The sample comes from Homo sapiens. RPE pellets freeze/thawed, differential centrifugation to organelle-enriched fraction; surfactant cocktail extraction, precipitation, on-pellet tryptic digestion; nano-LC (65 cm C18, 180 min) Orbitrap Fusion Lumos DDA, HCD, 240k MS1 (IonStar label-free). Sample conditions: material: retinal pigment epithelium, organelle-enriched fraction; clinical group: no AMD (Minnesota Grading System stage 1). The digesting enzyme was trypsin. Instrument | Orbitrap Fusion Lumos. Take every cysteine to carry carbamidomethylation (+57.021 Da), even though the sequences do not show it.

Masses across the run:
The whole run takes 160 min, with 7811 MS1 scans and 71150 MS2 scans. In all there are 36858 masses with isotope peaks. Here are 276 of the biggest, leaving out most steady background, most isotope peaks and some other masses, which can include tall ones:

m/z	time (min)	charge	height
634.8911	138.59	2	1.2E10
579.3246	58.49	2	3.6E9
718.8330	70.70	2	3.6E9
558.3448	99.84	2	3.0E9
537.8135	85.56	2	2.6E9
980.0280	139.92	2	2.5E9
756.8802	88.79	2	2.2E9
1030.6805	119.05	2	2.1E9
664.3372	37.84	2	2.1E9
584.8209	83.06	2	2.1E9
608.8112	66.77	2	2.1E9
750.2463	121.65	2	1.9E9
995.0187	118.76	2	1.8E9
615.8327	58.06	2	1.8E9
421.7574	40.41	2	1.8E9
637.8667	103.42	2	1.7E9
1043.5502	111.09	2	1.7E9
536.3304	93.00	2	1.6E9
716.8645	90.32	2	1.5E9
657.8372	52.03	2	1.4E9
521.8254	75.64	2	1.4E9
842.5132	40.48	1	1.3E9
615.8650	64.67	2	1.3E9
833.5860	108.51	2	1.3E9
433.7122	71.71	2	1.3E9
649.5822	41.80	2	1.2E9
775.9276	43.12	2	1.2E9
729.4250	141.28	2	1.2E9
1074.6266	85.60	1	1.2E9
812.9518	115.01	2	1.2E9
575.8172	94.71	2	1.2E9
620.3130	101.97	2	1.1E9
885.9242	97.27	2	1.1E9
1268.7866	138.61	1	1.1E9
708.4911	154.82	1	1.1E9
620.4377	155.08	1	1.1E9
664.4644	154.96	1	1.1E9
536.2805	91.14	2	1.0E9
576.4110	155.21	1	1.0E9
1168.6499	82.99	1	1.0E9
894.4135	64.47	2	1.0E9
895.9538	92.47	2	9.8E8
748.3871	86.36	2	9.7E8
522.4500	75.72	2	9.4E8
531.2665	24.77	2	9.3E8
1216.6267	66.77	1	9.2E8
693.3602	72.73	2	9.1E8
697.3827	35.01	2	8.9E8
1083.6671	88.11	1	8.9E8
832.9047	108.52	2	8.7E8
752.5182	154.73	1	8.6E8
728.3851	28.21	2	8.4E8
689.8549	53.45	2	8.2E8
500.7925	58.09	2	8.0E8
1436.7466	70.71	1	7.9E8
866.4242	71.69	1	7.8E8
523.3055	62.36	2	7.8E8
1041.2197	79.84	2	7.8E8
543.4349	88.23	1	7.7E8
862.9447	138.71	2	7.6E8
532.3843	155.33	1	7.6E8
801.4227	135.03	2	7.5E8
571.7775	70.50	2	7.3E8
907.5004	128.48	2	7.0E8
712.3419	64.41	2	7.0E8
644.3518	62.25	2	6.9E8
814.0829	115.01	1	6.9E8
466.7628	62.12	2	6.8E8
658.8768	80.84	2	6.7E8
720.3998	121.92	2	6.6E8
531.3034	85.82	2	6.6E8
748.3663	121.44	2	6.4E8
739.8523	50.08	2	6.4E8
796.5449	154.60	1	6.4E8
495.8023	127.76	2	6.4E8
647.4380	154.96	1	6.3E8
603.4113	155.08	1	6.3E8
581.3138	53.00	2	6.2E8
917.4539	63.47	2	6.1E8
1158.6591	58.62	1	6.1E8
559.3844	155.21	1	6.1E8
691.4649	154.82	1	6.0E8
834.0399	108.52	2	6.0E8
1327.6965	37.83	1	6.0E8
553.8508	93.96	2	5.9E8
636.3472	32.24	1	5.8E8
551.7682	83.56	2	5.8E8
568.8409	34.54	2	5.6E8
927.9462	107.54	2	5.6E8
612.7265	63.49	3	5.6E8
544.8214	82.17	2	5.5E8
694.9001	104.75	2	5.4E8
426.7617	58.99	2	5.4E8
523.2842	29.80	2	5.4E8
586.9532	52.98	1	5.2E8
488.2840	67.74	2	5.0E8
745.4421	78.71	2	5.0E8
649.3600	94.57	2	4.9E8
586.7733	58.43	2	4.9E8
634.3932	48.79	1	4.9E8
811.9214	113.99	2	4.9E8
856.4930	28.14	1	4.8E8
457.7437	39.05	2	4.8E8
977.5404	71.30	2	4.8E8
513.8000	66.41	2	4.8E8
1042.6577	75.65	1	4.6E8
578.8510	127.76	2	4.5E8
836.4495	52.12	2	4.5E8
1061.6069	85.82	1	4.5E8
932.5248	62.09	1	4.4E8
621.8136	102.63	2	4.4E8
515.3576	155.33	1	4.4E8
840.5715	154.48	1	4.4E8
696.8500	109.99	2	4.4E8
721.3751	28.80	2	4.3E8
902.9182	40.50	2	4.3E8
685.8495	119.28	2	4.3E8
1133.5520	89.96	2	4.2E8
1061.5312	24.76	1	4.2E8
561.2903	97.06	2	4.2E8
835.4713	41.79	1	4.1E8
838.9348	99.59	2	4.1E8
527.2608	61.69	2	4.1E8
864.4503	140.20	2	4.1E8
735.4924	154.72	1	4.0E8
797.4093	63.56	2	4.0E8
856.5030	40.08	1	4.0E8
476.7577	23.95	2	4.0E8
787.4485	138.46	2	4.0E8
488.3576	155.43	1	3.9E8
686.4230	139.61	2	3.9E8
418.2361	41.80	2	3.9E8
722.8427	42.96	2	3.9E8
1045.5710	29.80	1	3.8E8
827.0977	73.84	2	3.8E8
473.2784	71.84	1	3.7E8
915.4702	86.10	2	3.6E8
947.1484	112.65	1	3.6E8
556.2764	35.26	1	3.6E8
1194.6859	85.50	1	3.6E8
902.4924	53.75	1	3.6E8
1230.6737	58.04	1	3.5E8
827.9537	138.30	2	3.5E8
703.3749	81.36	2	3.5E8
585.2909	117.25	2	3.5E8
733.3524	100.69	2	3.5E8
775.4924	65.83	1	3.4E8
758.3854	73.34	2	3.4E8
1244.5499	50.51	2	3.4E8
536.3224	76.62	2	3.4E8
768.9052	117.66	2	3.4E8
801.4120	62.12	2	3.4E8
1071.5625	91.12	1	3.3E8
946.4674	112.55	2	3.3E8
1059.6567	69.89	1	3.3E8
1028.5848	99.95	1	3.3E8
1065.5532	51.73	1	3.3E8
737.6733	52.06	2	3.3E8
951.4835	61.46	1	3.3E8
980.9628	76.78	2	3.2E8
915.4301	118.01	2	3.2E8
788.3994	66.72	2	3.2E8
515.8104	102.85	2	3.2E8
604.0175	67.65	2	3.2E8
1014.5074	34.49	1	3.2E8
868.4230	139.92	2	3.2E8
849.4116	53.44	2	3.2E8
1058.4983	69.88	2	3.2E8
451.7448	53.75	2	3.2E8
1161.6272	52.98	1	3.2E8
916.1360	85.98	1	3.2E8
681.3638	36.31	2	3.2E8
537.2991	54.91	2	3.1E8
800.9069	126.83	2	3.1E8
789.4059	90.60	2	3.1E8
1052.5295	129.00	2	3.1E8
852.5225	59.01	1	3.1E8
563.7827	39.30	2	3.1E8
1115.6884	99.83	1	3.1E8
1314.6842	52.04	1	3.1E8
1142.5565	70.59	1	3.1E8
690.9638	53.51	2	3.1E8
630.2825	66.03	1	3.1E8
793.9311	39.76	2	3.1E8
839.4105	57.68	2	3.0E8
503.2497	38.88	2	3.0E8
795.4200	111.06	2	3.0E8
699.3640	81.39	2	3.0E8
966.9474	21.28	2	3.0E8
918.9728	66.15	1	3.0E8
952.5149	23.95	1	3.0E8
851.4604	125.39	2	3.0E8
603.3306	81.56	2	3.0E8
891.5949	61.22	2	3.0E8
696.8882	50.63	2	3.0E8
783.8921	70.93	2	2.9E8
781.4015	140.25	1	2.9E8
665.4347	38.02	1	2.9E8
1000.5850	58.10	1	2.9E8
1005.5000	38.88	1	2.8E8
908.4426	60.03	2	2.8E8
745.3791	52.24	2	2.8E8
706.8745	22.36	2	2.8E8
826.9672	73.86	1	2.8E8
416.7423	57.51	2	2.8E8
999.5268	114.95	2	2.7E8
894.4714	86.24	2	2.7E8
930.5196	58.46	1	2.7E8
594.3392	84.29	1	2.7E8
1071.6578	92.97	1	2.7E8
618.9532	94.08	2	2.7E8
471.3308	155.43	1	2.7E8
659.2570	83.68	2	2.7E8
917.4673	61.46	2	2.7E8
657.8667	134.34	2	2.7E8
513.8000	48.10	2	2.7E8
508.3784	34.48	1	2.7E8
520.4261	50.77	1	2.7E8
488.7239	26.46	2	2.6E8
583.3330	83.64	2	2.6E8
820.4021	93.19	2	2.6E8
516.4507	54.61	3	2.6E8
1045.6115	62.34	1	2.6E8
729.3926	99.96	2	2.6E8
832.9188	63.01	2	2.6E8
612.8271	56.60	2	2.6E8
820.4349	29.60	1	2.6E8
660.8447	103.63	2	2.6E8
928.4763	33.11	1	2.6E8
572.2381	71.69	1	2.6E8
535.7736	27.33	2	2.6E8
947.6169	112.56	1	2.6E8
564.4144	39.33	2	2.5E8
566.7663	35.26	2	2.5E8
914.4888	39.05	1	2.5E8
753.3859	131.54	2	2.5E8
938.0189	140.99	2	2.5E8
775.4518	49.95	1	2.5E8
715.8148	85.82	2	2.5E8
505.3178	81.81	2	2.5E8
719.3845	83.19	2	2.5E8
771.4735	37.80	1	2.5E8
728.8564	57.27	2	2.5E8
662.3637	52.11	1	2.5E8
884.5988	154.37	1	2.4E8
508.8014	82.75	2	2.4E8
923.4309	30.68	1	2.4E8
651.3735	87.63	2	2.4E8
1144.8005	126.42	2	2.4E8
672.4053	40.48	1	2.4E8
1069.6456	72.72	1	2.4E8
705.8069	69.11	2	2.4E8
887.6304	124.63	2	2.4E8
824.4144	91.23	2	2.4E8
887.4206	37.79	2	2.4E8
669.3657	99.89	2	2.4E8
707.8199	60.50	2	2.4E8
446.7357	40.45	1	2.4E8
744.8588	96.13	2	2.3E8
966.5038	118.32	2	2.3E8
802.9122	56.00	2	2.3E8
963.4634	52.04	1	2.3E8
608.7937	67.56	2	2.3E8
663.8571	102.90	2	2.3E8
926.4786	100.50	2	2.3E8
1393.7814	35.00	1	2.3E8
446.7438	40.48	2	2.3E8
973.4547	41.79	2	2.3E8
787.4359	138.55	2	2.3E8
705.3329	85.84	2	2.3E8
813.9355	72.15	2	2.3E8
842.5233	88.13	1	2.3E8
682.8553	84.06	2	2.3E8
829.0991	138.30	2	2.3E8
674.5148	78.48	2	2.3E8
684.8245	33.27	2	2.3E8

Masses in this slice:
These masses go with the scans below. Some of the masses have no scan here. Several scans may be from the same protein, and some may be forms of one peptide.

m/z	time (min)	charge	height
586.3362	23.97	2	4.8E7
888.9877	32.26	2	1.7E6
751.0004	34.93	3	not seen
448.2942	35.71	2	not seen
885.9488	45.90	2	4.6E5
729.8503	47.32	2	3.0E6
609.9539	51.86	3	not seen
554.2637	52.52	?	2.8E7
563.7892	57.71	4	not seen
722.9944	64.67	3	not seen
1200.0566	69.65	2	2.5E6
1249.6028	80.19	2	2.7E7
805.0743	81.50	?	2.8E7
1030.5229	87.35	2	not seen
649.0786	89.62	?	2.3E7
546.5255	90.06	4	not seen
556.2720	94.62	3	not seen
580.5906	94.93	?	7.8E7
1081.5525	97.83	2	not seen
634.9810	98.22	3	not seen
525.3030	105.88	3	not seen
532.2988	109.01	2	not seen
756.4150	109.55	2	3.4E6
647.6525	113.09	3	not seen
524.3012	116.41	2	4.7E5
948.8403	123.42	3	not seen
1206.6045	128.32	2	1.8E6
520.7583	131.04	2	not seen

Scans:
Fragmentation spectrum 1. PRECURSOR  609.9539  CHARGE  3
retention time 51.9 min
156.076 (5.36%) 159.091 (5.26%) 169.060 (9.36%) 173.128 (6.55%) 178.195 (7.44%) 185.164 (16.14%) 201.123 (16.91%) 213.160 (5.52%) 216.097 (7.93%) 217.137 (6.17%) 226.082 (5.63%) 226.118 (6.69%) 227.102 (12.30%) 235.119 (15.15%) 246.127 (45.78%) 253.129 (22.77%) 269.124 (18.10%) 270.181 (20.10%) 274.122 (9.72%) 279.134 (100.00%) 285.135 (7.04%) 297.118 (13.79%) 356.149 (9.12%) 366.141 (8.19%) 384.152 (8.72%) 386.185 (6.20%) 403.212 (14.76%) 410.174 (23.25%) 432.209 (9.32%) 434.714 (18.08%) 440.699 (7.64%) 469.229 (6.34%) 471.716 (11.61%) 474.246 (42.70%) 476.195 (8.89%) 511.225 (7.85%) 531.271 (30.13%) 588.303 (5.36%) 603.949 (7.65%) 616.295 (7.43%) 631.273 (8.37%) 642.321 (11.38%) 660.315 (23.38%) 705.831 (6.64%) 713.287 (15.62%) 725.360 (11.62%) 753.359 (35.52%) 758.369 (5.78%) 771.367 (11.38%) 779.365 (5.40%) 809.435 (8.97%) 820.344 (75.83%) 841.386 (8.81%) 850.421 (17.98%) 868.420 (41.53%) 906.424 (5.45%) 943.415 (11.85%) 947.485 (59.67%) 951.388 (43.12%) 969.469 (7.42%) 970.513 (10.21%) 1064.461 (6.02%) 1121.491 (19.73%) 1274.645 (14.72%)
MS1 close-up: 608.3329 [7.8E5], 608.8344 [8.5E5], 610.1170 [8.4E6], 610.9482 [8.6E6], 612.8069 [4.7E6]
Identified fragments: y2 +HP 253.129 | y5 +ELF 642.321 | y6 +E 771.367 | y6++ 386.185 | y7 +P 868.420 | y7++ 434.714 | y8 +T 969.469 | y2-H2O 235.119 | y6-H2O 753.359 | b2-NH3 169.060 | b3-NH3 226.082 | b4-NH3 297.118 | b5-NH3 384.152 | b6-H2O 511.225 | b8-H2O 713.287 | b9-H2O 841.386 | b10-NH3 943.415 | b10-H2O++ 471.716 | b14-H2O++ 705.831 | b15-H2O++ 779.365 | parent-H2O+++ 603.949 | int GAS 216.097 | int SDKT 432.209 | int PEEL 469.229 | int PEELF 616.295
Top hit: QGGASQSDKTPEELFHP
How sure: probable, 90%
Other possibilities: n/a

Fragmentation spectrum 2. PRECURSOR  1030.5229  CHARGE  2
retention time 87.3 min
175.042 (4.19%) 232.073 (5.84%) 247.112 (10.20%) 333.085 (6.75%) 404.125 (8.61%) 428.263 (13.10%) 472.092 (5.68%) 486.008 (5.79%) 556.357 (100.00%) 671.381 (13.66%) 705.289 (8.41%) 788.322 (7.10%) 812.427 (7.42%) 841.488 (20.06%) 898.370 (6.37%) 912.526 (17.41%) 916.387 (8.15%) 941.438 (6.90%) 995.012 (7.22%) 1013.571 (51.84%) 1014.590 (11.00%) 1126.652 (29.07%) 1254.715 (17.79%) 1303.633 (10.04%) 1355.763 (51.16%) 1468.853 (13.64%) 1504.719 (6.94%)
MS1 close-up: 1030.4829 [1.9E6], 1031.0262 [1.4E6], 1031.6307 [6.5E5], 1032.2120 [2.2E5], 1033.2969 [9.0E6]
Identified fragments: none
Top hit: unknown

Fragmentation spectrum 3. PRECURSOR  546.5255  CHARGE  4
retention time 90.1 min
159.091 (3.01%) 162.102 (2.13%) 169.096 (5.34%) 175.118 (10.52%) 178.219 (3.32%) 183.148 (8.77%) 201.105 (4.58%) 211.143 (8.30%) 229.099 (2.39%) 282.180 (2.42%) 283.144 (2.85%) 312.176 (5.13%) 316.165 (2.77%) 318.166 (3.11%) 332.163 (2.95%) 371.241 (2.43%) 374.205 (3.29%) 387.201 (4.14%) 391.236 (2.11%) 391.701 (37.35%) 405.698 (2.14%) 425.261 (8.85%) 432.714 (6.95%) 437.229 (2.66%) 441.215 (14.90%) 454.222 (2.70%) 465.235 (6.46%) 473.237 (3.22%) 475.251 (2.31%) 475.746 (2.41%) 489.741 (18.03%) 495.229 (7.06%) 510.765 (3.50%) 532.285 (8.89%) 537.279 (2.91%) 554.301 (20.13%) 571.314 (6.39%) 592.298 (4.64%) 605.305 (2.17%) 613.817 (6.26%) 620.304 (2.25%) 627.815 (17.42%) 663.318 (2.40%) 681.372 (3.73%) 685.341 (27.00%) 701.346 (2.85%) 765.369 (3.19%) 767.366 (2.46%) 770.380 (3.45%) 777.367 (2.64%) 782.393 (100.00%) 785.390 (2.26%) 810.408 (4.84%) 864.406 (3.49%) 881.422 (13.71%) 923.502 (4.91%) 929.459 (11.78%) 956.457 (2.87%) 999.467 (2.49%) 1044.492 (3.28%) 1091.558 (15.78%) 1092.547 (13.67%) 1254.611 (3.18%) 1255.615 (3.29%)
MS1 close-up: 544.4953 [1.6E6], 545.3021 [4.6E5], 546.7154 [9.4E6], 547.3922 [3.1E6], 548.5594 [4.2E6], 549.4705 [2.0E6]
Identified fragments: y1 +R 175.118 | y2 +H 312.176 | y3 +L 425.261 | y4 +E 554.301 | y5 +M 685.341 | y6 +P 782.393 | y6++ 391.701 | y7 +F 929.459 | y7++ 465.235 | b4 495.229 | b6 +PA 663.318 | b6++ 332.163 | b7++ +F 405.698 | b8 +A 881.422 | b8++ 441.215 | b9++ +P 489.741 | b10 +L 1091.558 | b11 +Y 1254.611 | b11++ 627.815 | b12++ +F 701.346 | y4-NH3 537.279 | y6-NH3 765.369 | int PA 169.096 | int PL-CO 183.148 | int PM-CO 201.105 | int PL 211.143 | int PM 229.099 | int APL 282.180 | int PAF 316.165 | int PLY 374.205 | int PAFA 387.201 | b11 iso1 1255.615
Top hit: NKDHPAFAPLYFPMELHR
How sure: secure, 99%
Other possibilities: n/a
Probable second peptide in the scan: FHLATAEWIAEPVR/3 at m/z 547.29, with y3 371.241 | y5 571.314 | b7 770.380 | b8 956.457

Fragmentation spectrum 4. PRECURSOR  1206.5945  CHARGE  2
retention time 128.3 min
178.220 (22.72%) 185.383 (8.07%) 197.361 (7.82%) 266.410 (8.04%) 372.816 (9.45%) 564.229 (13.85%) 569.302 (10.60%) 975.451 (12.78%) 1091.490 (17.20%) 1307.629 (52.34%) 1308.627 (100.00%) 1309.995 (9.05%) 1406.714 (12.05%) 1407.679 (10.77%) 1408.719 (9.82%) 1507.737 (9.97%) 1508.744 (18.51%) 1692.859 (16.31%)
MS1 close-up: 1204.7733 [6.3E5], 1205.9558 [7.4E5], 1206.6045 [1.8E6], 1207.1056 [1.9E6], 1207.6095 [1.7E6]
Identified fragments: y11 1307.629 | y12 +V 1406.714 | y13 +T 1507.737
Top hit: GSQQYR(cit)ALTVPELTQQMFDAK
How sure: uncertain, 55%
Other possibilities: n/a

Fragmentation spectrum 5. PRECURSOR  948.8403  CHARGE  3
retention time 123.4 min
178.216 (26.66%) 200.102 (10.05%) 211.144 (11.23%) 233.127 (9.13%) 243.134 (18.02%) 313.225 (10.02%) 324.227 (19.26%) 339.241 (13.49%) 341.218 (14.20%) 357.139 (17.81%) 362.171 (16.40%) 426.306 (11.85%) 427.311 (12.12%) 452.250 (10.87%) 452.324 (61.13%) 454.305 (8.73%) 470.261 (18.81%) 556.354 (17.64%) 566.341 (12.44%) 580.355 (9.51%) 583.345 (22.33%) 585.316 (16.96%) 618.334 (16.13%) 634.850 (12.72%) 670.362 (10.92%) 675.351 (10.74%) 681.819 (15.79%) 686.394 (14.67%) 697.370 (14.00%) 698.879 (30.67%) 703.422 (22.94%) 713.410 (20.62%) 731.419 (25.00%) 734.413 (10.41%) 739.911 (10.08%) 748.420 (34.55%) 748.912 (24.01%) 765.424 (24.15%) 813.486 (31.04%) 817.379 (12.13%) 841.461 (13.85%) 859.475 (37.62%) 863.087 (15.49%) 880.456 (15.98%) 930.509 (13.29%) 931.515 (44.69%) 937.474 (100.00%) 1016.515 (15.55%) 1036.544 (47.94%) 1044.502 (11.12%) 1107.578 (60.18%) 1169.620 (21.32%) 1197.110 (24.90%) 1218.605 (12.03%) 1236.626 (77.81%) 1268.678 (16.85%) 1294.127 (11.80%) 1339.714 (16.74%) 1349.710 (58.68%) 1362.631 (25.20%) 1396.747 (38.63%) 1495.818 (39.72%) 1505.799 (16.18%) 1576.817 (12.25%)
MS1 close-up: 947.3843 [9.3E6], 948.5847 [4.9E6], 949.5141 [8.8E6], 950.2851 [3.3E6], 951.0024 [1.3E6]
Identified fragments: y5 580.355 | y7 +NA 765.424 | y8 +D 880.456 | y9 +G 937.474 | y10 +V 1036.544 | y11 +A 1107.578 | y12 +E 1236.626 | y13 +I 1349.710 | y13++ 675.351 | y15 +GV 1505.799 | y16 +A 1576.817 | y21++ 1016.515 | y24++ +PYT 1197.110 | b3 +KPL 339.241 | b4 +L 452.324 | b7 +PYT 813.486 | b11 1169.620 | b11++ 585.316 | b12 +V 1268.678 | b12++ 634.850 | b13 +A 1339.714 | b13++ 670.362 | b14 +G 1396.747 | b14++ 698.879 | b15 +V 1495.818 | b15++ 748.420 | y12-H2O 1218.605 | b15-NH3++ 739.911 | int PL 211.144 | int IE 243.134 | int PLL 324.227 | int AGVI 341.218 | int PGSD 357.139 | int PYT 362.171
Top hit: KPLLPYTPGSDVAGVIEAVGDNASAFKK
How sure: secure, 99%
Other possibilities: n/a

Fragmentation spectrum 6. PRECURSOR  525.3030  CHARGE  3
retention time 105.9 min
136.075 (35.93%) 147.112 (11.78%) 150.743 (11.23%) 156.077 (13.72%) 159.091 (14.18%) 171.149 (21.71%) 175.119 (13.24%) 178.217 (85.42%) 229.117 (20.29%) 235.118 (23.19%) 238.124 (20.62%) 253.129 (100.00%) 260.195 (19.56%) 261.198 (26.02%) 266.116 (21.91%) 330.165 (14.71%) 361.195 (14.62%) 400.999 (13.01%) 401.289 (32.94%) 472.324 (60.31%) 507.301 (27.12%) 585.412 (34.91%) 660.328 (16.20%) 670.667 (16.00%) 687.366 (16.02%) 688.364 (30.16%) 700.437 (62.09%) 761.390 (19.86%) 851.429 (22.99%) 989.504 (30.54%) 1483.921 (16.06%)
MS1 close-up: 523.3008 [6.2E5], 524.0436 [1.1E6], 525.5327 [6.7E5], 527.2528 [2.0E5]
Identified fragments: y1 +R 175.119 | y3 +LL 401.289 | y4 +A 472.324 | y5 +L 585.412 | y6 +D 700.437 | b7 761.390 | b9 +LD 989.504 | int TLD 330.165
Top hit: AKVE(me)AM(ox)TLDLALLR
How sure: favoured, 65%
Other possibilities: AK(me)VEAM(ox)TLDLALLR (outside chance, 20%)
The doubt is over which residue is modified.

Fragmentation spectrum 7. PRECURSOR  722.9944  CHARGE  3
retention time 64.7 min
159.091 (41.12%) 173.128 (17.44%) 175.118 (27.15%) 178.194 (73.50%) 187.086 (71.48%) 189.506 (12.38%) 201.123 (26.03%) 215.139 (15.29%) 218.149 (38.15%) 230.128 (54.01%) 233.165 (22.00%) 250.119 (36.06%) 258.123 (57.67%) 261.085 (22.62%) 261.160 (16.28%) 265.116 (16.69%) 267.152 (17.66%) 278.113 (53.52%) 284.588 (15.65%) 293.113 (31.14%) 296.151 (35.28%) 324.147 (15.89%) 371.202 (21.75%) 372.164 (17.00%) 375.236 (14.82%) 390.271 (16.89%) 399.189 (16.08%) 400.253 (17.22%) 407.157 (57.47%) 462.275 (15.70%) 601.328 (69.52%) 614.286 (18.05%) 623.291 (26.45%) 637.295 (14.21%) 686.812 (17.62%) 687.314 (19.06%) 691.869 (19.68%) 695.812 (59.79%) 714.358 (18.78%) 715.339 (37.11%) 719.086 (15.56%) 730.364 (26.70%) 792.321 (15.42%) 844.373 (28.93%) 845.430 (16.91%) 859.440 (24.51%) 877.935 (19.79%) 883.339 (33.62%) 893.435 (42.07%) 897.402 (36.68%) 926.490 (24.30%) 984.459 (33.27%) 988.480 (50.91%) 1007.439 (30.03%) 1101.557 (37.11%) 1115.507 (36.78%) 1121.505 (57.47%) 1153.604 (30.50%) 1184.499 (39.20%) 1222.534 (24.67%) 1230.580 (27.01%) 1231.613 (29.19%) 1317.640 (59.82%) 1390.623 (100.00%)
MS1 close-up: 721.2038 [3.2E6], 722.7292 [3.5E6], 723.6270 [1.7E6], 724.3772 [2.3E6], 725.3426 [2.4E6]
Identified fragments: y3 +SHK 371.202 | y5 +QD 614.286 | y6 +T 715.339 | y7 +E 844.373 | y8 +Y 1007.439 | y9 +N 1121.505 | y10 +T 1222.534 | y12 +PA 1390.623 | y12++ 695.812 | b2 +AW 258.123 | b3 +N 372.164 | y12-H2O++ 686.812 | y12-NH3++ 687.314 | a2 230.128 | int NYE 407.157 | immonium W 159.091
Top hit: AWNYELPATNYETQDSHK
How sure: secure, 99%
Other possibilities: n/a
Probable second peptide in the scan: KSEIEYYAMLAK/2 at m/z 723.37, with y2 218.149 | y4 462.275 | y7 859.440 | b8 984.459 | y8 988.480 | y9 1101.557 | b9 1115.507 | y11 1317.640

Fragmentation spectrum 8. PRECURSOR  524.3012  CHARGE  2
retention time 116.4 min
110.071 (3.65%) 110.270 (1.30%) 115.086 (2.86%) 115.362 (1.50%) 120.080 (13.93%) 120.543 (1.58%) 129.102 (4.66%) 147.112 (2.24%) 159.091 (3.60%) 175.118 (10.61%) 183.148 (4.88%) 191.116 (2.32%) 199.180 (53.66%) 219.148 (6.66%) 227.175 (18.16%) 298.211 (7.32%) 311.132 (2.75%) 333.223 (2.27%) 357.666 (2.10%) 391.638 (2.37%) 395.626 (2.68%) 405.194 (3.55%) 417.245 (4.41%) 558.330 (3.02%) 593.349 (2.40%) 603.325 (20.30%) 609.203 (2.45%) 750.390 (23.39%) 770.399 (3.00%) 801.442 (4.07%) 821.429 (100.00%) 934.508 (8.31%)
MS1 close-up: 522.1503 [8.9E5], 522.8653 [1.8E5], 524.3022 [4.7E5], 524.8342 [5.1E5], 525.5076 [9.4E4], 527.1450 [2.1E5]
Identified fragments: y1 +R 175.118 | y3 +LE 417.245 | y4 +W 603.325 | y5 +F 750.390 | y6 +A 821.429 | y7 +I 934.508 | b2 +LI 227.175 | b3 +A 298.211 | a2 199.180 | int AFW 405.194 | immonium F 120.080 | immonium W 159.091
Top hit: LIAFWLER
How sure: secure, 99%
Other possibilities: n/a

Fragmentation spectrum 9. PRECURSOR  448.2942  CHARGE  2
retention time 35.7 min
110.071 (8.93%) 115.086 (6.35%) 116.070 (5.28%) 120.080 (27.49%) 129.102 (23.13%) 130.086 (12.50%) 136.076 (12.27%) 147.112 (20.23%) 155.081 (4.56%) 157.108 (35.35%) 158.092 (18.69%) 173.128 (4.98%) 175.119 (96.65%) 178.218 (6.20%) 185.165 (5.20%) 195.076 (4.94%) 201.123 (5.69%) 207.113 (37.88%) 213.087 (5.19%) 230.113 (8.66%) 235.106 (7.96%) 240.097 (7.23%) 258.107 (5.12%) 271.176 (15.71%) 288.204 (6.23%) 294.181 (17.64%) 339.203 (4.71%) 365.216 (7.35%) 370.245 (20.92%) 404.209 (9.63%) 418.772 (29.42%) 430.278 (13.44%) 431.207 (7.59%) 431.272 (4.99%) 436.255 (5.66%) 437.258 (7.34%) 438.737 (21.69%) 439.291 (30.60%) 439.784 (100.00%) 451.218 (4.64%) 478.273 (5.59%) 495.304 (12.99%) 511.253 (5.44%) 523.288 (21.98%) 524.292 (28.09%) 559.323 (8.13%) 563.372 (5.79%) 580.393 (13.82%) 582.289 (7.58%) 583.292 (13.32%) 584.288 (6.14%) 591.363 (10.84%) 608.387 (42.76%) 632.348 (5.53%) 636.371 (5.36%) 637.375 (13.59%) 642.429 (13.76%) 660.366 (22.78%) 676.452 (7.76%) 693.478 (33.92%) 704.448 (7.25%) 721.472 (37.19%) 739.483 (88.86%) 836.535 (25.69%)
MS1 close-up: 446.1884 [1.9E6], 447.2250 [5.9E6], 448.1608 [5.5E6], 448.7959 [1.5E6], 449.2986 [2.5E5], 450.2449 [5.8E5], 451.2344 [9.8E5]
Identified fragments: y1 +R 175.119 | y2 +L 288.204 | y6 642.429 | y7 +P 739.483 | y7++ 370.245 | b5 495.304 | b6 +L 608.387 | b7 +L 721.472 | y1-H2O 157.108 | y1-NH3 158.092 | y2-NH3 271.176 | b5-NH3 478.273 | b6-NH3 591.363 | b7-NH3 704.448 | a6 580.393 | a7 693.478 | parent-H2O++ 439.291 | parent-NH3++ 439.784 | int PG 155.081 | int PGAL 339.203
Top hit: RPGALLLR
How sure: secure, 99%
Other possibilities: n/a
Probable second peptide in the scan: QEISAAFK/2 at m/z 447.24, with y1 147.112 | b2 258.107 | y2 294.181 | y3 365.216 | y4 436.255 | y5 523.288 | y6 636.371

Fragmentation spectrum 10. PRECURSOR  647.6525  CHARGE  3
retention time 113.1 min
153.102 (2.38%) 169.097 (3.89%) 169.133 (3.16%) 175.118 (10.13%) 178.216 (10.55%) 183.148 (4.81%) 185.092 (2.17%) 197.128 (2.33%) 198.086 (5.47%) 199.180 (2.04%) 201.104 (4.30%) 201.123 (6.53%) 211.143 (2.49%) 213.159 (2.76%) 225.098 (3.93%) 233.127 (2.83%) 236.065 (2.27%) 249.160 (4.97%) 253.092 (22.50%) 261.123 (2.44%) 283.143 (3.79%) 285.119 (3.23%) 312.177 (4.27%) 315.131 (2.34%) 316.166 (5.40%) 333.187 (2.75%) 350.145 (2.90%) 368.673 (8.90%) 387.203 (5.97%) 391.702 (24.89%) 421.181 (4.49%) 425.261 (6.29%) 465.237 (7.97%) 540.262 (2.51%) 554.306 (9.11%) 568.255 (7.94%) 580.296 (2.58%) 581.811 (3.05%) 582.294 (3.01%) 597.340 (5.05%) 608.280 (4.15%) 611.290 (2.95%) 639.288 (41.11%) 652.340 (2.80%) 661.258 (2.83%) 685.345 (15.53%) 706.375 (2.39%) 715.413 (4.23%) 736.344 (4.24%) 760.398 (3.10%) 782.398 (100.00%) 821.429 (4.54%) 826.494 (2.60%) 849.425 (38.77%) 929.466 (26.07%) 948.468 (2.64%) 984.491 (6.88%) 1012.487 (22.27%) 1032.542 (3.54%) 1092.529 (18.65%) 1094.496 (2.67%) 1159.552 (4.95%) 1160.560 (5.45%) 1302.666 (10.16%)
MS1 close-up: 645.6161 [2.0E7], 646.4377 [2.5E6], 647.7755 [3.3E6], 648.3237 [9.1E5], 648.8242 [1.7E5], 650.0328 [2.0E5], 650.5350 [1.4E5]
Relative to scan 3, this peptide measures about 242.14 Da lighter. Recurring here: scan 3's y2, y3, y4, y5, y6, y6++, y7 and y7++. Shifted by that mass, divided by the ion's charge: scan 3's b4 to 253.092 (b2 here), b6 to 421.181 (b4 here), b8 to 639.288 (b6 here), b9++ to 368.673 (b7++ here), b10 to 849.425 (b8 here).
Identified fragments: y1 +R 175.118 | y2 +H 312.177 | y3 +L 425.261 | y4 +E 554.306 | y5 +M 685.345 | y6 +P 782.398 | y6++ 391.702 | y7 +F 929.466 | y7++ 465.237 | y8 +Y 1092.529 | y10 +PL 1302.666 | b2 +DH 253.092 | b3 +P 350.145 | b4 +A 421.181 | b5 +F 568.255 | b6 +A 639.288 | b7 +P 736.344 | b7++ 368.673 | b8 +L 849.425 | b9 +Y 1012.487 | b10 +F 1159.552 | a2 225.098 | a6 611.290 | a8 821.429 | a9 984.491 | int PA 169.097 | int PL-CO 183.148 | int PL 211.143 | int PAF 316.166 | int PAFA 387.203 | int PAFAPL 597.340 | b10 iso1 1160.560
Top hit: DHPAFAPLYFPMELHR
How sure: secure, 99%
Other possibilities: n/a

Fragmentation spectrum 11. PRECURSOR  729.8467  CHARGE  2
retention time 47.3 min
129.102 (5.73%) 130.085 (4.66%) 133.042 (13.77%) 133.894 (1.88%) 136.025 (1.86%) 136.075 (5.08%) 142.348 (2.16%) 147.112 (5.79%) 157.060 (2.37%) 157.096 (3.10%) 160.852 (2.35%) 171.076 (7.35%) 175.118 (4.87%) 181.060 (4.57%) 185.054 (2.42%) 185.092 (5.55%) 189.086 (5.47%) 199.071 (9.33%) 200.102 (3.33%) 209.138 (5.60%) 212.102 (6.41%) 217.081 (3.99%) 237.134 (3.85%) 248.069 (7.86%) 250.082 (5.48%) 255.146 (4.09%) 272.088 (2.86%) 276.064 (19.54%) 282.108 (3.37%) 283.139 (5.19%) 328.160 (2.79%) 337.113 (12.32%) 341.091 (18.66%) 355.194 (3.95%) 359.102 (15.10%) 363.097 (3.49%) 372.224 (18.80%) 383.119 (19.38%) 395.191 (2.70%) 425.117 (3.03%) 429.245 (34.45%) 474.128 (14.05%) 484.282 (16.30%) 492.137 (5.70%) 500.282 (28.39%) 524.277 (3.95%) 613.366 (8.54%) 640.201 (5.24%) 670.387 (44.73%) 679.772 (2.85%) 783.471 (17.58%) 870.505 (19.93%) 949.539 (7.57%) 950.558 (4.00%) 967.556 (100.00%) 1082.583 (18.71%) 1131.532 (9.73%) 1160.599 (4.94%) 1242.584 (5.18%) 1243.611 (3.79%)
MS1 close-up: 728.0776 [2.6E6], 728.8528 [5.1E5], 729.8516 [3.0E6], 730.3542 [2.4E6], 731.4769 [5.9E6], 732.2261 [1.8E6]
Identified fragments: y1 +K 147.112 | y4 +PGA 372.224 | y5 +G 429.245 | y6 +A 500.282 | y7 +L 613.366 | y8 +G 670.387 | y9 +L 783.471 | y10 +S 870.505 | y11 +P 967.556 | y11++ 484.282 | y12 +D 1082.583 | b2 +ES 217.081 | b4 +CD 492.137 | y1-H2O 129.102 | y1-NH3 130.085 | y4-NH3 355.194 | y11-H2O 949.539 | b2-H2O 199.071 | b3-H2O 359.102 | b4-H2O 474.128 | a2 189.086 | int PS-CO 157.096 | int PS 185.092 | int GPG 212.102 | int SC 248.069 | int CD 276.064 | int AGPG 283.139 | int SCD 363.097 | immonium C(cam) 133.042
Top hit: ESCDPSLGLAGPGAK
How sure: secure, 99%
Other possibilities: n/a

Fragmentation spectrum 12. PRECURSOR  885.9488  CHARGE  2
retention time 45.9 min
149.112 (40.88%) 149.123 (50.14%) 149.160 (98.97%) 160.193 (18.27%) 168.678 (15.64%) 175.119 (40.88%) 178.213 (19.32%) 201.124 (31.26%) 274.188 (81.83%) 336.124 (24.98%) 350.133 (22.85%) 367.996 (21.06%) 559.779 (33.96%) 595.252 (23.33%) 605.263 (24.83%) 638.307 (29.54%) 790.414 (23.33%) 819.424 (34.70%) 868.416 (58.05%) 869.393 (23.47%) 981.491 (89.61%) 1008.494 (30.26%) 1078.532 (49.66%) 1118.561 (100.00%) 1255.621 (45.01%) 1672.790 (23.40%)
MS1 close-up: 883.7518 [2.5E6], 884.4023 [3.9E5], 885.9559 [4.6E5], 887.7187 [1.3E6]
Identified fragments: y1 +R 175.119 | y5 638.307 | y7 +MV 868.416 | y8 +L 981.491 | y9 +H 1118.561 | y9++ 559.779 | y10 +H 1255.621 | b2 +SL 201.124 | b7 790.414
Top hit: SLITTHHLMVYGNER
How sure: probable, 90%
Other possibilities: n/a

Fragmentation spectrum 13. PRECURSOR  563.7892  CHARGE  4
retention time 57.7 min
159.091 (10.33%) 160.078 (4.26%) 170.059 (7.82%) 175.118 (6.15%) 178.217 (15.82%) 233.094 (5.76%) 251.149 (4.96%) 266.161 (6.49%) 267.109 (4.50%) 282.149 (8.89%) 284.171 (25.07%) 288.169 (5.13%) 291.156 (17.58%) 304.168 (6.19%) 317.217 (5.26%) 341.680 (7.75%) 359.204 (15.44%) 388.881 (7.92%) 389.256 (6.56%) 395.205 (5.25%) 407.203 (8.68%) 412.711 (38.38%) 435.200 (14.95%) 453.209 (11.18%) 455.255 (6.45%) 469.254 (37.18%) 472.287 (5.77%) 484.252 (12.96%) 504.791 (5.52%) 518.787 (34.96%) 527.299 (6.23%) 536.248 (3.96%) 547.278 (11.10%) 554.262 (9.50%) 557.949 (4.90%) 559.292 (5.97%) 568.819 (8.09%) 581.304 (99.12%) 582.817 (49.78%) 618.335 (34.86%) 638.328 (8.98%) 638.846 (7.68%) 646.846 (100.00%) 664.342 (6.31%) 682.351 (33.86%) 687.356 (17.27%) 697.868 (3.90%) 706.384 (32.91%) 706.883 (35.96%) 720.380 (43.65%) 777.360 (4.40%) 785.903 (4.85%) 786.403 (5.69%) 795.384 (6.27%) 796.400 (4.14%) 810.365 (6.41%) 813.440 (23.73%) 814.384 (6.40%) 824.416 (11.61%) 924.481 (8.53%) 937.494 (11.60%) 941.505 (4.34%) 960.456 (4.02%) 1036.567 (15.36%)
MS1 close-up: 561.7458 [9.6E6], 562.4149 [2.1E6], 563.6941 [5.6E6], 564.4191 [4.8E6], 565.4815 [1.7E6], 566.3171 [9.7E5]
Identified fragments: y2 +HK 284.171 | y4 +AE 484.252 | y5 +P 581.304 | y5++ 291.156 | y6 +T 682.351 | y6++ 341.680 | y7++ +M 407.203 | y8 +F 960.456 | b6 687.356 | b7 +H 824.416 | b7++ 412.711 | b8 +L 937.494 | b8++ 469.254 | b9 +V 1036.567 | b9++ 518.787 | b10++ +Q 582.817 | b10+++ 388.881 | b11++ +A 618.335 | b12++ +G 646.846 | b13++ +F 720.380 | b14++ +M 785.903 | b15+++ +T 557.949 | y2-H2O 266.161 | y3-H2O 395.205 | y5-H2O++ 282.149 | y6-H2O 664.342 | y7-H2O 795.384 | y10-NH3++ 536.248 | b12-NH3++ 638.328 | int MT 233.094 | int HL 251.149 | int EH 267.109 | int PAEH 435.200 | b14++ iso1 786.403
Top hit: RFPSAQHLVQAGFMTPAEHK
How sure: secure, 99%
Other possibilities: n/a

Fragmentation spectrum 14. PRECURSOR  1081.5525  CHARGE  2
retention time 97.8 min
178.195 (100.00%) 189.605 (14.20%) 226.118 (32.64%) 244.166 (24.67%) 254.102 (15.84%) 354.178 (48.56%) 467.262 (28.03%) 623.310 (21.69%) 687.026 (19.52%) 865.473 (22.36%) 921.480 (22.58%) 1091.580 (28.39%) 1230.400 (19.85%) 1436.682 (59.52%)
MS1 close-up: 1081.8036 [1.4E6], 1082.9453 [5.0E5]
Identified fragments: b6 623.310 | b9 +NAI 921.480 | b11 +AV 1091.580 | b14 +CGQ 1436.682 | int QPQ 354.178 | int PQQL 467.262
Top hit: GVDHLTNAIAVCGQPQQLLQ
How sure: uncertain, 60%
Other possibilities: n/a

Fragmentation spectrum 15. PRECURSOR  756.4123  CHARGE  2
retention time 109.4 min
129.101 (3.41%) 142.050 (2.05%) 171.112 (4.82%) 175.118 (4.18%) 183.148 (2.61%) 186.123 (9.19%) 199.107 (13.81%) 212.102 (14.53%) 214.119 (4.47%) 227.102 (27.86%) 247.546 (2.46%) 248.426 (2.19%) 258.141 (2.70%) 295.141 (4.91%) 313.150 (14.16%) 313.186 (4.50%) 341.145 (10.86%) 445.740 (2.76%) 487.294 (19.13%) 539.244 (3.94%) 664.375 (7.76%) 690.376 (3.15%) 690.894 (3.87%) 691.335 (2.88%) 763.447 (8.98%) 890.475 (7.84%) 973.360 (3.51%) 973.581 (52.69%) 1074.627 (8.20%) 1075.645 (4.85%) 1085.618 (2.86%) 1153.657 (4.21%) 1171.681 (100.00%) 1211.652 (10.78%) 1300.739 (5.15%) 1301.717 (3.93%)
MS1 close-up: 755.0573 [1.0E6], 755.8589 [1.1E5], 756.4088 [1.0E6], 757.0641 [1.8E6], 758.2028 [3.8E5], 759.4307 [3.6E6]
Identified fragments: y1 +R 175.118 | y5 664.375 | y6 +V 763.447 | y8 +PL 973.581 | y8++ 487.294 | y9 +T 1074.627 | y10 +P 1171.681 | b3 +GGP 212.102 | b4 +E 341.145 | b6 +PT 539.244 | a4 313.150 | int PT-CO 171.112 | int PT 199.107 | int PE 227.102
Top hit: GGPEPTPLVQTFLR
How sure: secure, 99%
Other possibilities: n/a

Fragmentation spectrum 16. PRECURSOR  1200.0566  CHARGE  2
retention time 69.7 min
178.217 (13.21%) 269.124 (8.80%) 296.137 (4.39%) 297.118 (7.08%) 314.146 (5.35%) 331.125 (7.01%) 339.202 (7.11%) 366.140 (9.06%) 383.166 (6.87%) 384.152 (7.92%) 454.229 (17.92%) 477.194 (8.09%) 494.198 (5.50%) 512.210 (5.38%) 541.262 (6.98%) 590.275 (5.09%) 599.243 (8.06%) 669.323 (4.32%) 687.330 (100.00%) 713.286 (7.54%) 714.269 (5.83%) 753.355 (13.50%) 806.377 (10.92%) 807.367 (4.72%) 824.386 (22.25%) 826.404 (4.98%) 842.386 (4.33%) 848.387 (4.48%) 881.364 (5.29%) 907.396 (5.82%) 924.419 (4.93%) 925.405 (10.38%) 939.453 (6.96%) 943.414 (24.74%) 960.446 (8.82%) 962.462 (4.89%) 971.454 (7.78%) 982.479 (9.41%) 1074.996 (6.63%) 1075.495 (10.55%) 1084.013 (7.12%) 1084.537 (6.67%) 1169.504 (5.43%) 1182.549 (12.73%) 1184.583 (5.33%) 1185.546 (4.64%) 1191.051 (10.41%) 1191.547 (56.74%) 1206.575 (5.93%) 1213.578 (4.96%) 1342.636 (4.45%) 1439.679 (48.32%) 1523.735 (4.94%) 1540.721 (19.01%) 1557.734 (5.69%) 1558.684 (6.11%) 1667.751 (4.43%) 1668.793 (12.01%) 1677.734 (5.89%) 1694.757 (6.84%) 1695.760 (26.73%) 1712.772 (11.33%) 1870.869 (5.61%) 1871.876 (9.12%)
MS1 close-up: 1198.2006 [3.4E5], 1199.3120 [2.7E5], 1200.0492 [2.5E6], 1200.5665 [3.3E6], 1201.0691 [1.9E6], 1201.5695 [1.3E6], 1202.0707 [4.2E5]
Compared with scan 1, this peptide measures about 571.26 Da heavier. Shifted by that mass: scan 1's y2 to 824.386 (y8 here), y5 to 1213.578 (y11 here), y6 to 1342.636 (y12 here), y7 to 1439.679 (y13 here), y8 to 1540.721 (y14 here).
Identified fragments: y5 477.194 | y6 +L 590.275 | y7 +P 687.330 | y8 +H 824.386 | y9 +F 971.454 | y10 +L 1084.537 | y11 +E 1213.578 | y12 +E 1342.636 | y13 +P 1439.679 | y14 +T 1540.721 | y15 +K 1668.793 | y17 +SD 1870.869 | b4 314.146 | b10 960.446 | b16 1712.772 | y3-H2O 331.125 | y7-H2O 669.323 | y8-H2O 806.377 | y8-NH3 807.367 | y15-NH3++ 826.404 | b4-H2O 296.137 | b4-NH3 297.118 | b5-H2O 383.166 | b5-NH3 384.152 | b6-NH3 512.210 | b7-NH3 599.243 | b8-H2O 713.286 | b8-NH3 714.269 | b10-NH3 943.414 | b12-NH3 1169.504 | b15-H2O 1557.734 | b15-NH3 1558.684 | b16-H2O 1694.757 | b16-NH3 1695.760 | b16-NH3++ 848.387 | b21-NH3++ 1074.996 | parent-H2O++ 1191.051 | parent-NH3++ 1191.547 | int PLGA 339.202 | int PLGAD 454.229 | int PLGADS 541.262 | int PEELFH 753.355 | b21-NH3++ iso1 1075.495 | y17 iso1 1871.876
Top hit: QGGASQSDKTPEELFHPLGADSQ
How sure: secure, 99%
Other possibilities: n/a

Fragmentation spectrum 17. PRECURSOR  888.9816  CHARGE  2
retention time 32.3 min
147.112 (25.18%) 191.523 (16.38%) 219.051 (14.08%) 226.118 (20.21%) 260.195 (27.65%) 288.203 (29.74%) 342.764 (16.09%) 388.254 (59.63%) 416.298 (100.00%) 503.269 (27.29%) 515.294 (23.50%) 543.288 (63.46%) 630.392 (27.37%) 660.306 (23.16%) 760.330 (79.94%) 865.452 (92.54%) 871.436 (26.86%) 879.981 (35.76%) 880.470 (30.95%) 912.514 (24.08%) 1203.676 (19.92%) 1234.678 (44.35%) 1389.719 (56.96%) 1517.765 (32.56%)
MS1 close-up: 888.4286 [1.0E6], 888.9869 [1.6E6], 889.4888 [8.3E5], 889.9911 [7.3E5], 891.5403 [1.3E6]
Identified fragments: y1 +K 147.112 | y2 +L 260.195 | y4 +GA 388.254 | y9 912.514 | y12 +PPQ 1234.678 | b4 543.288 | b7 +PPQ 865.452 | b12 1389.719 | b14 +GA 1517.765 | a4 515.294 | parent-H2O++ 879.981 | parent-NH3++ 880.470 | int PQ 226.118
Top hit: RKEEPPQPQLAN(deam)GALK
How sure: probable, 90%
Other possibilities: n/a

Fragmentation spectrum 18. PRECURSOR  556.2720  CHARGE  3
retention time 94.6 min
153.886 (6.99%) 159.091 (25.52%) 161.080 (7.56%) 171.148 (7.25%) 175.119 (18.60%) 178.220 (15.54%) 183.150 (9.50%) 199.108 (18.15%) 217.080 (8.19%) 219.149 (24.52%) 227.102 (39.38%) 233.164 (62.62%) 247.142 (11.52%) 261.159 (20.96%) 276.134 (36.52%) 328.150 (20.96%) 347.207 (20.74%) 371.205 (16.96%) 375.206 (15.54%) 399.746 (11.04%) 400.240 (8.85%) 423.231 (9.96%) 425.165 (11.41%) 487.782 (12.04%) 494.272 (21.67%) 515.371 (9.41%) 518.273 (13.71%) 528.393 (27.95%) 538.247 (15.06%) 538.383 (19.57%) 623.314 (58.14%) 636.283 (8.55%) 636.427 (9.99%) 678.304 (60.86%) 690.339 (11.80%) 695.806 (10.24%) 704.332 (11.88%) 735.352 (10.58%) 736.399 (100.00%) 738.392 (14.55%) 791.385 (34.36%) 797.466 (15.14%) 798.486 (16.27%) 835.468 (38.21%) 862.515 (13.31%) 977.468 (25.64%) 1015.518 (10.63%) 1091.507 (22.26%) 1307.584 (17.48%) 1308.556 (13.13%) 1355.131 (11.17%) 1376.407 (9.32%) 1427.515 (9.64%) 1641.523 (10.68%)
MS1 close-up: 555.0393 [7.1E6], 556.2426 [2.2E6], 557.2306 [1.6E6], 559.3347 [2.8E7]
Identified fragments: y3 +HSK 371.205 | y4 +F 518.273 | y5 +C 678.304 | y6 +I 791.385 | y7 +W 977.468 | y8 +N 1091.507 | y10 +SE 1307.584 | b2 +LF 261.159 | b6 690.339 | a2 233.164 | immonium W 159.091
Top hit: LFVSENWICFHSK
How sure: secure, 99%
Other possibilities: n/a

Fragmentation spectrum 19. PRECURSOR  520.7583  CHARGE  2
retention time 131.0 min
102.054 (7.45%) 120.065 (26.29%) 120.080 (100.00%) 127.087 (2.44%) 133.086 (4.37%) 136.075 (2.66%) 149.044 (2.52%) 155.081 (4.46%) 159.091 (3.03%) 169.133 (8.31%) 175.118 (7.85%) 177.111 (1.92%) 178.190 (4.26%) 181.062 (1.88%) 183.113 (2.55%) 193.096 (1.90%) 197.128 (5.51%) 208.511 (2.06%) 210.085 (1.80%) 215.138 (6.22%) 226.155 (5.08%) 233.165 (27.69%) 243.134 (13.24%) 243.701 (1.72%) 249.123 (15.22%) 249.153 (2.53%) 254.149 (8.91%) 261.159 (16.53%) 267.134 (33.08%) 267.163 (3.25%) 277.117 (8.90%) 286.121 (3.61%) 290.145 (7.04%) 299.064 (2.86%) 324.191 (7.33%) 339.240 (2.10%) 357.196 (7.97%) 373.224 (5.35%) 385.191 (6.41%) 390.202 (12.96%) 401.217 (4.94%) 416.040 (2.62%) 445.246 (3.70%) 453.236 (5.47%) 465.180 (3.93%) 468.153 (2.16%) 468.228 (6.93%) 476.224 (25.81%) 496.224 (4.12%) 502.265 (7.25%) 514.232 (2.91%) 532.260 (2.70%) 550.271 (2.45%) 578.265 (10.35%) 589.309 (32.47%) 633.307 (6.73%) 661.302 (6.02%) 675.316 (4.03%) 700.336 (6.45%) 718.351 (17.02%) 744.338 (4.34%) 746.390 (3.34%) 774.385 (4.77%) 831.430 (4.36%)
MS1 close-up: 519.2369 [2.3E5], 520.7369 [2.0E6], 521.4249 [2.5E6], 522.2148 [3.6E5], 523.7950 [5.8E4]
Identified fragments: y1 +T 120.065 | y2 +F 267.134 | b2 +IF 261.159 | b3 +E 390.202 | b5 +MG 578.265 | b6 +P 675.316 | b7 +V 774.385 | y1-H2O 102.054 | y2-H2O 249.123 | y4-H2O 445.246 | y5-H2O 502.265 | y6-H2O 633.307 | a2 233.165 | a5 550.271 | a7 746.390 | int GP-CO 127.087 | int GP 155.081 | int PV-CO 169.133 | int PV 197.128 | int GPV 254.149 | int FE 277.117 | int MGP 286.121 | int MGPV 385.191 | int GPVF 401.217 | int FEMG 465.180 | immonium F 120.080
Top hit: IFEMGPVFT
How sure: secure, 99%
Other possibilities: n/a

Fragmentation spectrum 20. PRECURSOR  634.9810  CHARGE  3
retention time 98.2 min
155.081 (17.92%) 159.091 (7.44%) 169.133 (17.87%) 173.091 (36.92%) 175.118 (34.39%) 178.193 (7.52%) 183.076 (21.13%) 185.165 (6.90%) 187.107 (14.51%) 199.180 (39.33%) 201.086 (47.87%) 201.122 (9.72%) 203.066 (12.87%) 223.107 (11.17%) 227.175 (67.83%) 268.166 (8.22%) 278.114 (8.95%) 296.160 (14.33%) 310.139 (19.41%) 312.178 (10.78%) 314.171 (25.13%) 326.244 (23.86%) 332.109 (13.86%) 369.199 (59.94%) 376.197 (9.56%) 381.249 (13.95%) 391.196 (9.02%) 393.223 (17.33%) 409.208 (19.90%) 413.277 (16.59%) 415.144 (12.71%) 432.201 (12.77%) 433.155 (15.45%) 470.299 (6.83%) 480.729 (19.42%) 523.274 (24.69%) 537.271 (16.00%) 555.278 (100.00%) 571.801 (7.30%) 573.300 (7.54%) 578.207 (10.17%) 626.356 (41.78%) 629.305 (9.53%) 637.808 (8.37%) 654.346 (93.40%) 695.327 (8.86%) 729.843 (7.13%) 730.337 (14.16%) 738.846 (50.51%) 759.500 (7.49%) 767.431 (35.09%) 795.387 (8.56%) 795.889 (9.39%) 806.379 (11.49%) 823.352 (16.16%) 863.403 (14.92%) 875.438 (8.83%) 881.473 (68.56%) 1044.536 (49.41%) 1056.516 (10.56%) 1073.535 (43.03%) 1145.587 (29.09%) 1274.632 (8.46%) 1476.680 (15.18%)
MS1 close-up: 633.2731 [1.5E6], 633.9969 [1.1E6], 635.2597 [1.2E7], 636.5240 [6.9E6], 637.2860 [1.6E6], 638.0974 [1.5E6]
Identified fragments: y1 +R 175.118 | y2 +H 312.178 | y3 +G 369.199 | y4 +W 555.278 | y5 +V 654.346 | y6 +I 767.431 | y7 +N 881.473 | y8 +Y 1044.536 | y9 +T 1145.587 | y9++ 573.300 | y10 +E 1274.632 | y10++ 637.808 | y11++ +D 695.327 | y12 +S 1476.680 | y12++ 738.846 | y13++ +I 795.387 | b2 +EA 201.086 | b3 +L 314.171 | b6 +ISD 629.305 | y4-H2O 537.271 | y12-H2O++ 729.843 | y12-NH3++ 730.337 | b2-H2O 183.076 | b3-H2O 296.160 | a2 173.091 | int LI-CO 199.180 | int IS 201.122 | int SD 203.066 | int LI 227.175 | int YN 278.114 | int SDE 332.109 | int YNI 391.196 | int SDET 433.155 | immonium W 159.091 | y13++ iso1 795.889
Top hit: EALISDETYNIVWGHR
How sure: secure, 99%
Other possibilities: n/a

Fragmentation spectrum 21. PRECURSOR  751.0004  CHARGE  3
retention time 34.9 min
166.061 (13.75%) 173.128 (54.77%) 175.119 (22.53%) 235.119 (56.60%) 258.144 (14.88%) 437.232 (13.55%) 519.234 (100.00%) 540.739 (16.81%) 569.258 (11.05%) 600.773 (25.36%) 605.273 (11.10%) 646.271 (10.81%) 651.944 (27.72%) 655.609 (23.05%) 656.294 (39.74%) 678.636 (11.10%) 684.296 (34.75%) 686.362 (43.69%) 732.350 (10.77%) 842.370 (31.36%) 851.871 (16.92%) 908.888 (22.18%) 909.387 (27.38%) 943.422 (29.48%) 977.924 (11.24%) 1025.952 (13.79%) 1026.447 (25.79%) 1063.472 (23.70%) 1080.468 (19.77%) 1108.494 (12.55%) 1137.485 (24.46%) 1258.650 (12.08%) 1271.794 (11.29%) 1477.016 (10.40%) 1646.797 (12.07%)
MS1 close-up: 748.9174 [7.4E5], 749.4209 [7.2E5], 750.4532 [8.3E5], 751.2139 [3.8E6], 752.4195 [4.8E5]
Identified fragments: y1 +R 175.119 | y4 +PSC 519.234 | y5 +H 656.294 | y6 +W 842.370 | y7 +T 943.422 | y8 +H 1080.468 | y8++ 540.739 | y9 +G 1137.485 | y9++ 569.258 | y13++ 851.871 | y14++ +N 908.888 | y15+++ +H 651.944 | y16++ +P 1025.952 | y16+++ 684.296 | y8-NH3 1063.472 | b11-NH3++ 646.271 | a2 173.128 | int PH 235.119 | y14++ iso1 909.387 | y16++ iso1 1026.447
Top hit: SIPHNCYEIGHTWHPSCR
How sure: secure, 99%
Other possibilities: n/a

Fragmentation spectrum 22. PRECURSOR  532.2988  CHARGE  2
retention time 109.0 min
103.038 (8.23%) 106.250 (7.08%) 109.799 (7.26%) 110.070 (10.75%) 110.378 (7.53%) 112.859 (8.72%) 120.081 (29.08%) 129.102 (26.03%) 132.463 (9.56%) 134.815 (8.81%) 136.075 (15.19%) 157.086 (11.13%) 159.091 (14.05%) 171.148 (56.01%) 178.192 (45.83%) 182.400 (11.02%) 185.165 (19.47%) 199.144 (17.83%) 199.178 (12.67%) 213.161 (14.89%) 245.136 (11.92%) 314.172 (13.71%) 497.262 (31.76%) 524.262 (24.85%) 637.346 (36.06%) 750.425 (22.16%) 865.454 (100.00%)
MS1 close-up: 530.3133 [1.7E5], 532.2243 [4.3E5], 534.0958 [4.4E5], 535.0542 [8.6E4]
Identified fragments: y3 +YWR 524.262 | y4 +L 637.346 | y5 +L 750.425 | y6 +D 865.454 | b2 +VV 199.144 | b3 +D 314.172 | a2 171.148 | immonium Y 136.075 | immonium W 159.091
Top hit: VVDLLYWR
How sure: secure, 99%
Other possibilities: n/a

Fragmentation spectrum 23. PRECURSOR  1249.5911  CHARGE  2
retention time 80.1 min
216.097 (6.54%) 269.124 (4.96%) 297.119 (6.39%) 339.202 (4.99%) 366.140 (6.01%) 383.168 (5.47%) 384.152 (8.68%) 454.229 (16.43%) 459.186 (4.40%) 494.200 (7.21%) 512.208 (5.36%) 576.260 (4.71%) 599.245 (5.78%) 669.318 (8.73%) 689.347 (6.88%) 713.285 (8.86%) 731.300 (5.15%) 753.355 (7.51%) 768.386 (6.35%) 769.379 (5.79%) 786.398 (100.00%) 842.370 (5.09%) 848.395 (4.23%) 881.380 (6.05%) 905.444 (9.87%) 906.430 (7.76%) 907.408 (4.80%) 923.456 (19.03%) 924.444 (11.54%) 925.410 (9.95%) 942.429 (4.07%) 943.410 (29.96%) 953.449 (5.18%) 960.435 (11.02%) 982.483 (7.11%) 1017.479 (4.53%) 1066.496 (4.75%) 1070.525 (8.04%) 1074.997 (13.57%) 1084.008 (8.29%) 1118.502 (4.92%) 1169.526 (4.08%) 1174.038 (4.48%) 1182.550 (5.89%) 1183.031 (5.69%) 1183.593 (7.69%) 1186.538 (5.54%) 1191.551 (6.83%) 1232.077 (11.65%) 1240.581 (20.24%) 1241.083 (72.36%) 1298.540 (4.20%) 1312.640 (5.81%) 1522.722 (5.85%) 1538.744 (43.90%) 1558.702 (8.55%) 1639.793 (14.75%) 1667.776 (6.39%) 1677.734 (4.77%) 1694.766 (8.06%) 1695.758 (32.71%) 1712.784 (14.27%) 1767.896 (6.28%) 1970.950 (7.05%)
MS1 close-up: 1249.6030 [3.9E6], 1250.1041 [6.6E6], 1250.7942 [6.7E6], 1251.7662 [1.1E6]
Compared with scan 16, this peptide measures about 99.07 Da heavier. Shared peaks include that scan's b10 and b16. Shifted by that mass: scan 16's y5 to 576.260 (y6 here), y6 to 689.347 (y7 here), y7 to 786.398 (y8 here), y8 to 923.456 (y9 here), y9 to 1070.525 (y10 here).
Identified fragments: y6 576.260 | y7 +L 689.347 | y8 +P 786.398 | y9 +H 923.456 | y10 +F 1070.525 | y12 +EL 1312.640 | y14 +PE 1538.744 | y15 +T 1639.793 | y16 +K 1767.896 | b8 731.300 | b10 +KT 960.435 | b12 +PE 1186.538 | b16 1712.784 | y8-H2O 768.386 | y8-NH3 769.379 | y9-H2O 905.444 | y9-NH3 906.430 | y20-H2O++ 1084.008 | b4-NH3 297.119 | b5-H2O 383.168 | b5-NH3 384.152 | b6-NH3 512.208 | b7-NH3 599.245 | b8-H2O 713.285 | b9-NH3 842.370 | b10-H2O 942.429 | b10-NH3 943.410 | b13-NH3 1298.540 | b15-NH3 1558.702 | b16-H2O 1694.766 | b16-NH3 1695.758 | b18-NH3++ 953.449 | b20-NH3++ 1017.479 | b21-NH3++ 1074.997 | b22-NH3++ 1118.502 | parent-H2O++ 1240.581 | parent-NH3++ 1241.083 | int SQ 216.097 | int PLGA 339.202 | int PLGAD 454.229 | int PEELFH 753.355
Top hit: QGGASQSDKTPEELFHPLGADSQV
How sure: probable, 90%
Other possibilities: n/a

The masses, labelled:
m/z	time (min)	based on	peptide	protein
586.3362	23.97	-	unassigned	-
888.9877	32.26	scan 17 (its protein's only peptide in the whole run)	RKEEPPQPQLAN(deam)GALK	RAB5IF (rests on one peptide)
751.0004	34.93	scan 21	SIPHNCYEIGHTWHPSCR	TMEM135
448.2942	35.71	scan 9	RPGALLLR	TAPBP
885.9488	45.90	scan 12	SLITTHHLMVYGNER	PICALM
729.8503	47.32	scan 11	ESCDPSLGLAGPGAK	TACC1
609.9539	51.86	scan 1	QGGASQSDKTPEELFHP	SLC2A1
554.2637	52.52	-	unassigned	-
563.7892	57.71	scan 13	RFPSAQHLVQAGFMTPAEHK	BEST1
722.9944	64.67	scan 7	AWNYELPATNYETQDSHK	PROM1
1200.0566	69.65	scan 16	QGGASQSDKTPEELFHPLGADSQ	SLC2A1
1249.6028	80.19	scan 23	QGGASQSDKTPEELFHPLGADSQV	SLC2A1
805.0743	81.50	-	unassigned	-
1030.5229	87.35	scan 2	unassigned	-
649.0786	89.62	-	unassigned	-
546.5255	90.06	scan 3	NKDHPAFAPLYFPMELHR	HMOX2
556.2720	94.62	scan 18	LFVSENWICFHSK	GRAMD2B
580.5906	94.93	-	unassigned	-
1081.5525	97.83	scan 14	GVDHLTNAIAVCGQPQQLLQ (uncertain)	TOMM20, if the peptide is right
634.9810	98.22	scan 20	EALISDETYNIVWGHR	TMEM68
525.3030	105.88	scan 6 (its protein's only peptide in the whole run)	AKVE(me)AM(ox)TLDLALLR (site uncertain)	WWOX (rests on one peptide)
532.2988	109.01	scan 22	VVDLLYWR	RTN4
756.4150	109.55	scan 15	GGPEPTPLVQTFLR	GGCX
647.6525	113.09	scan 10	DHPAFAPLYFPMELHR	HMOX2
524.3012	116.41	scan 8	LIAFWLER	MOSPD2
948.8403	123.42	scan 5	KPLLPYTPGSDVAGVIEAVGDNASAFKK	CRYZ
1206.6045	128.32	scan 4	GSQQYR(cit)ALTVPELTQQMFDAK (uncertain)	TUBB4B (or a close relative), if the peptide is right
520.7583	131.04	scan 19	IFEMGPVFT	MT-CO2

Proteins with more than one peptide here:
- Scans 1, 16 and 23: 3 peptides of Solute carrier family 2, facilitated glucose transporter member 1 (SLC2A1, P11166). These scans cover residues 469-492 of its 492 residues.
- Scans 3 and 10: 2 peptides of Heme oxygenase 2 (HMOX2, P30519). These scans cover residues 88-105 of its 316 residues.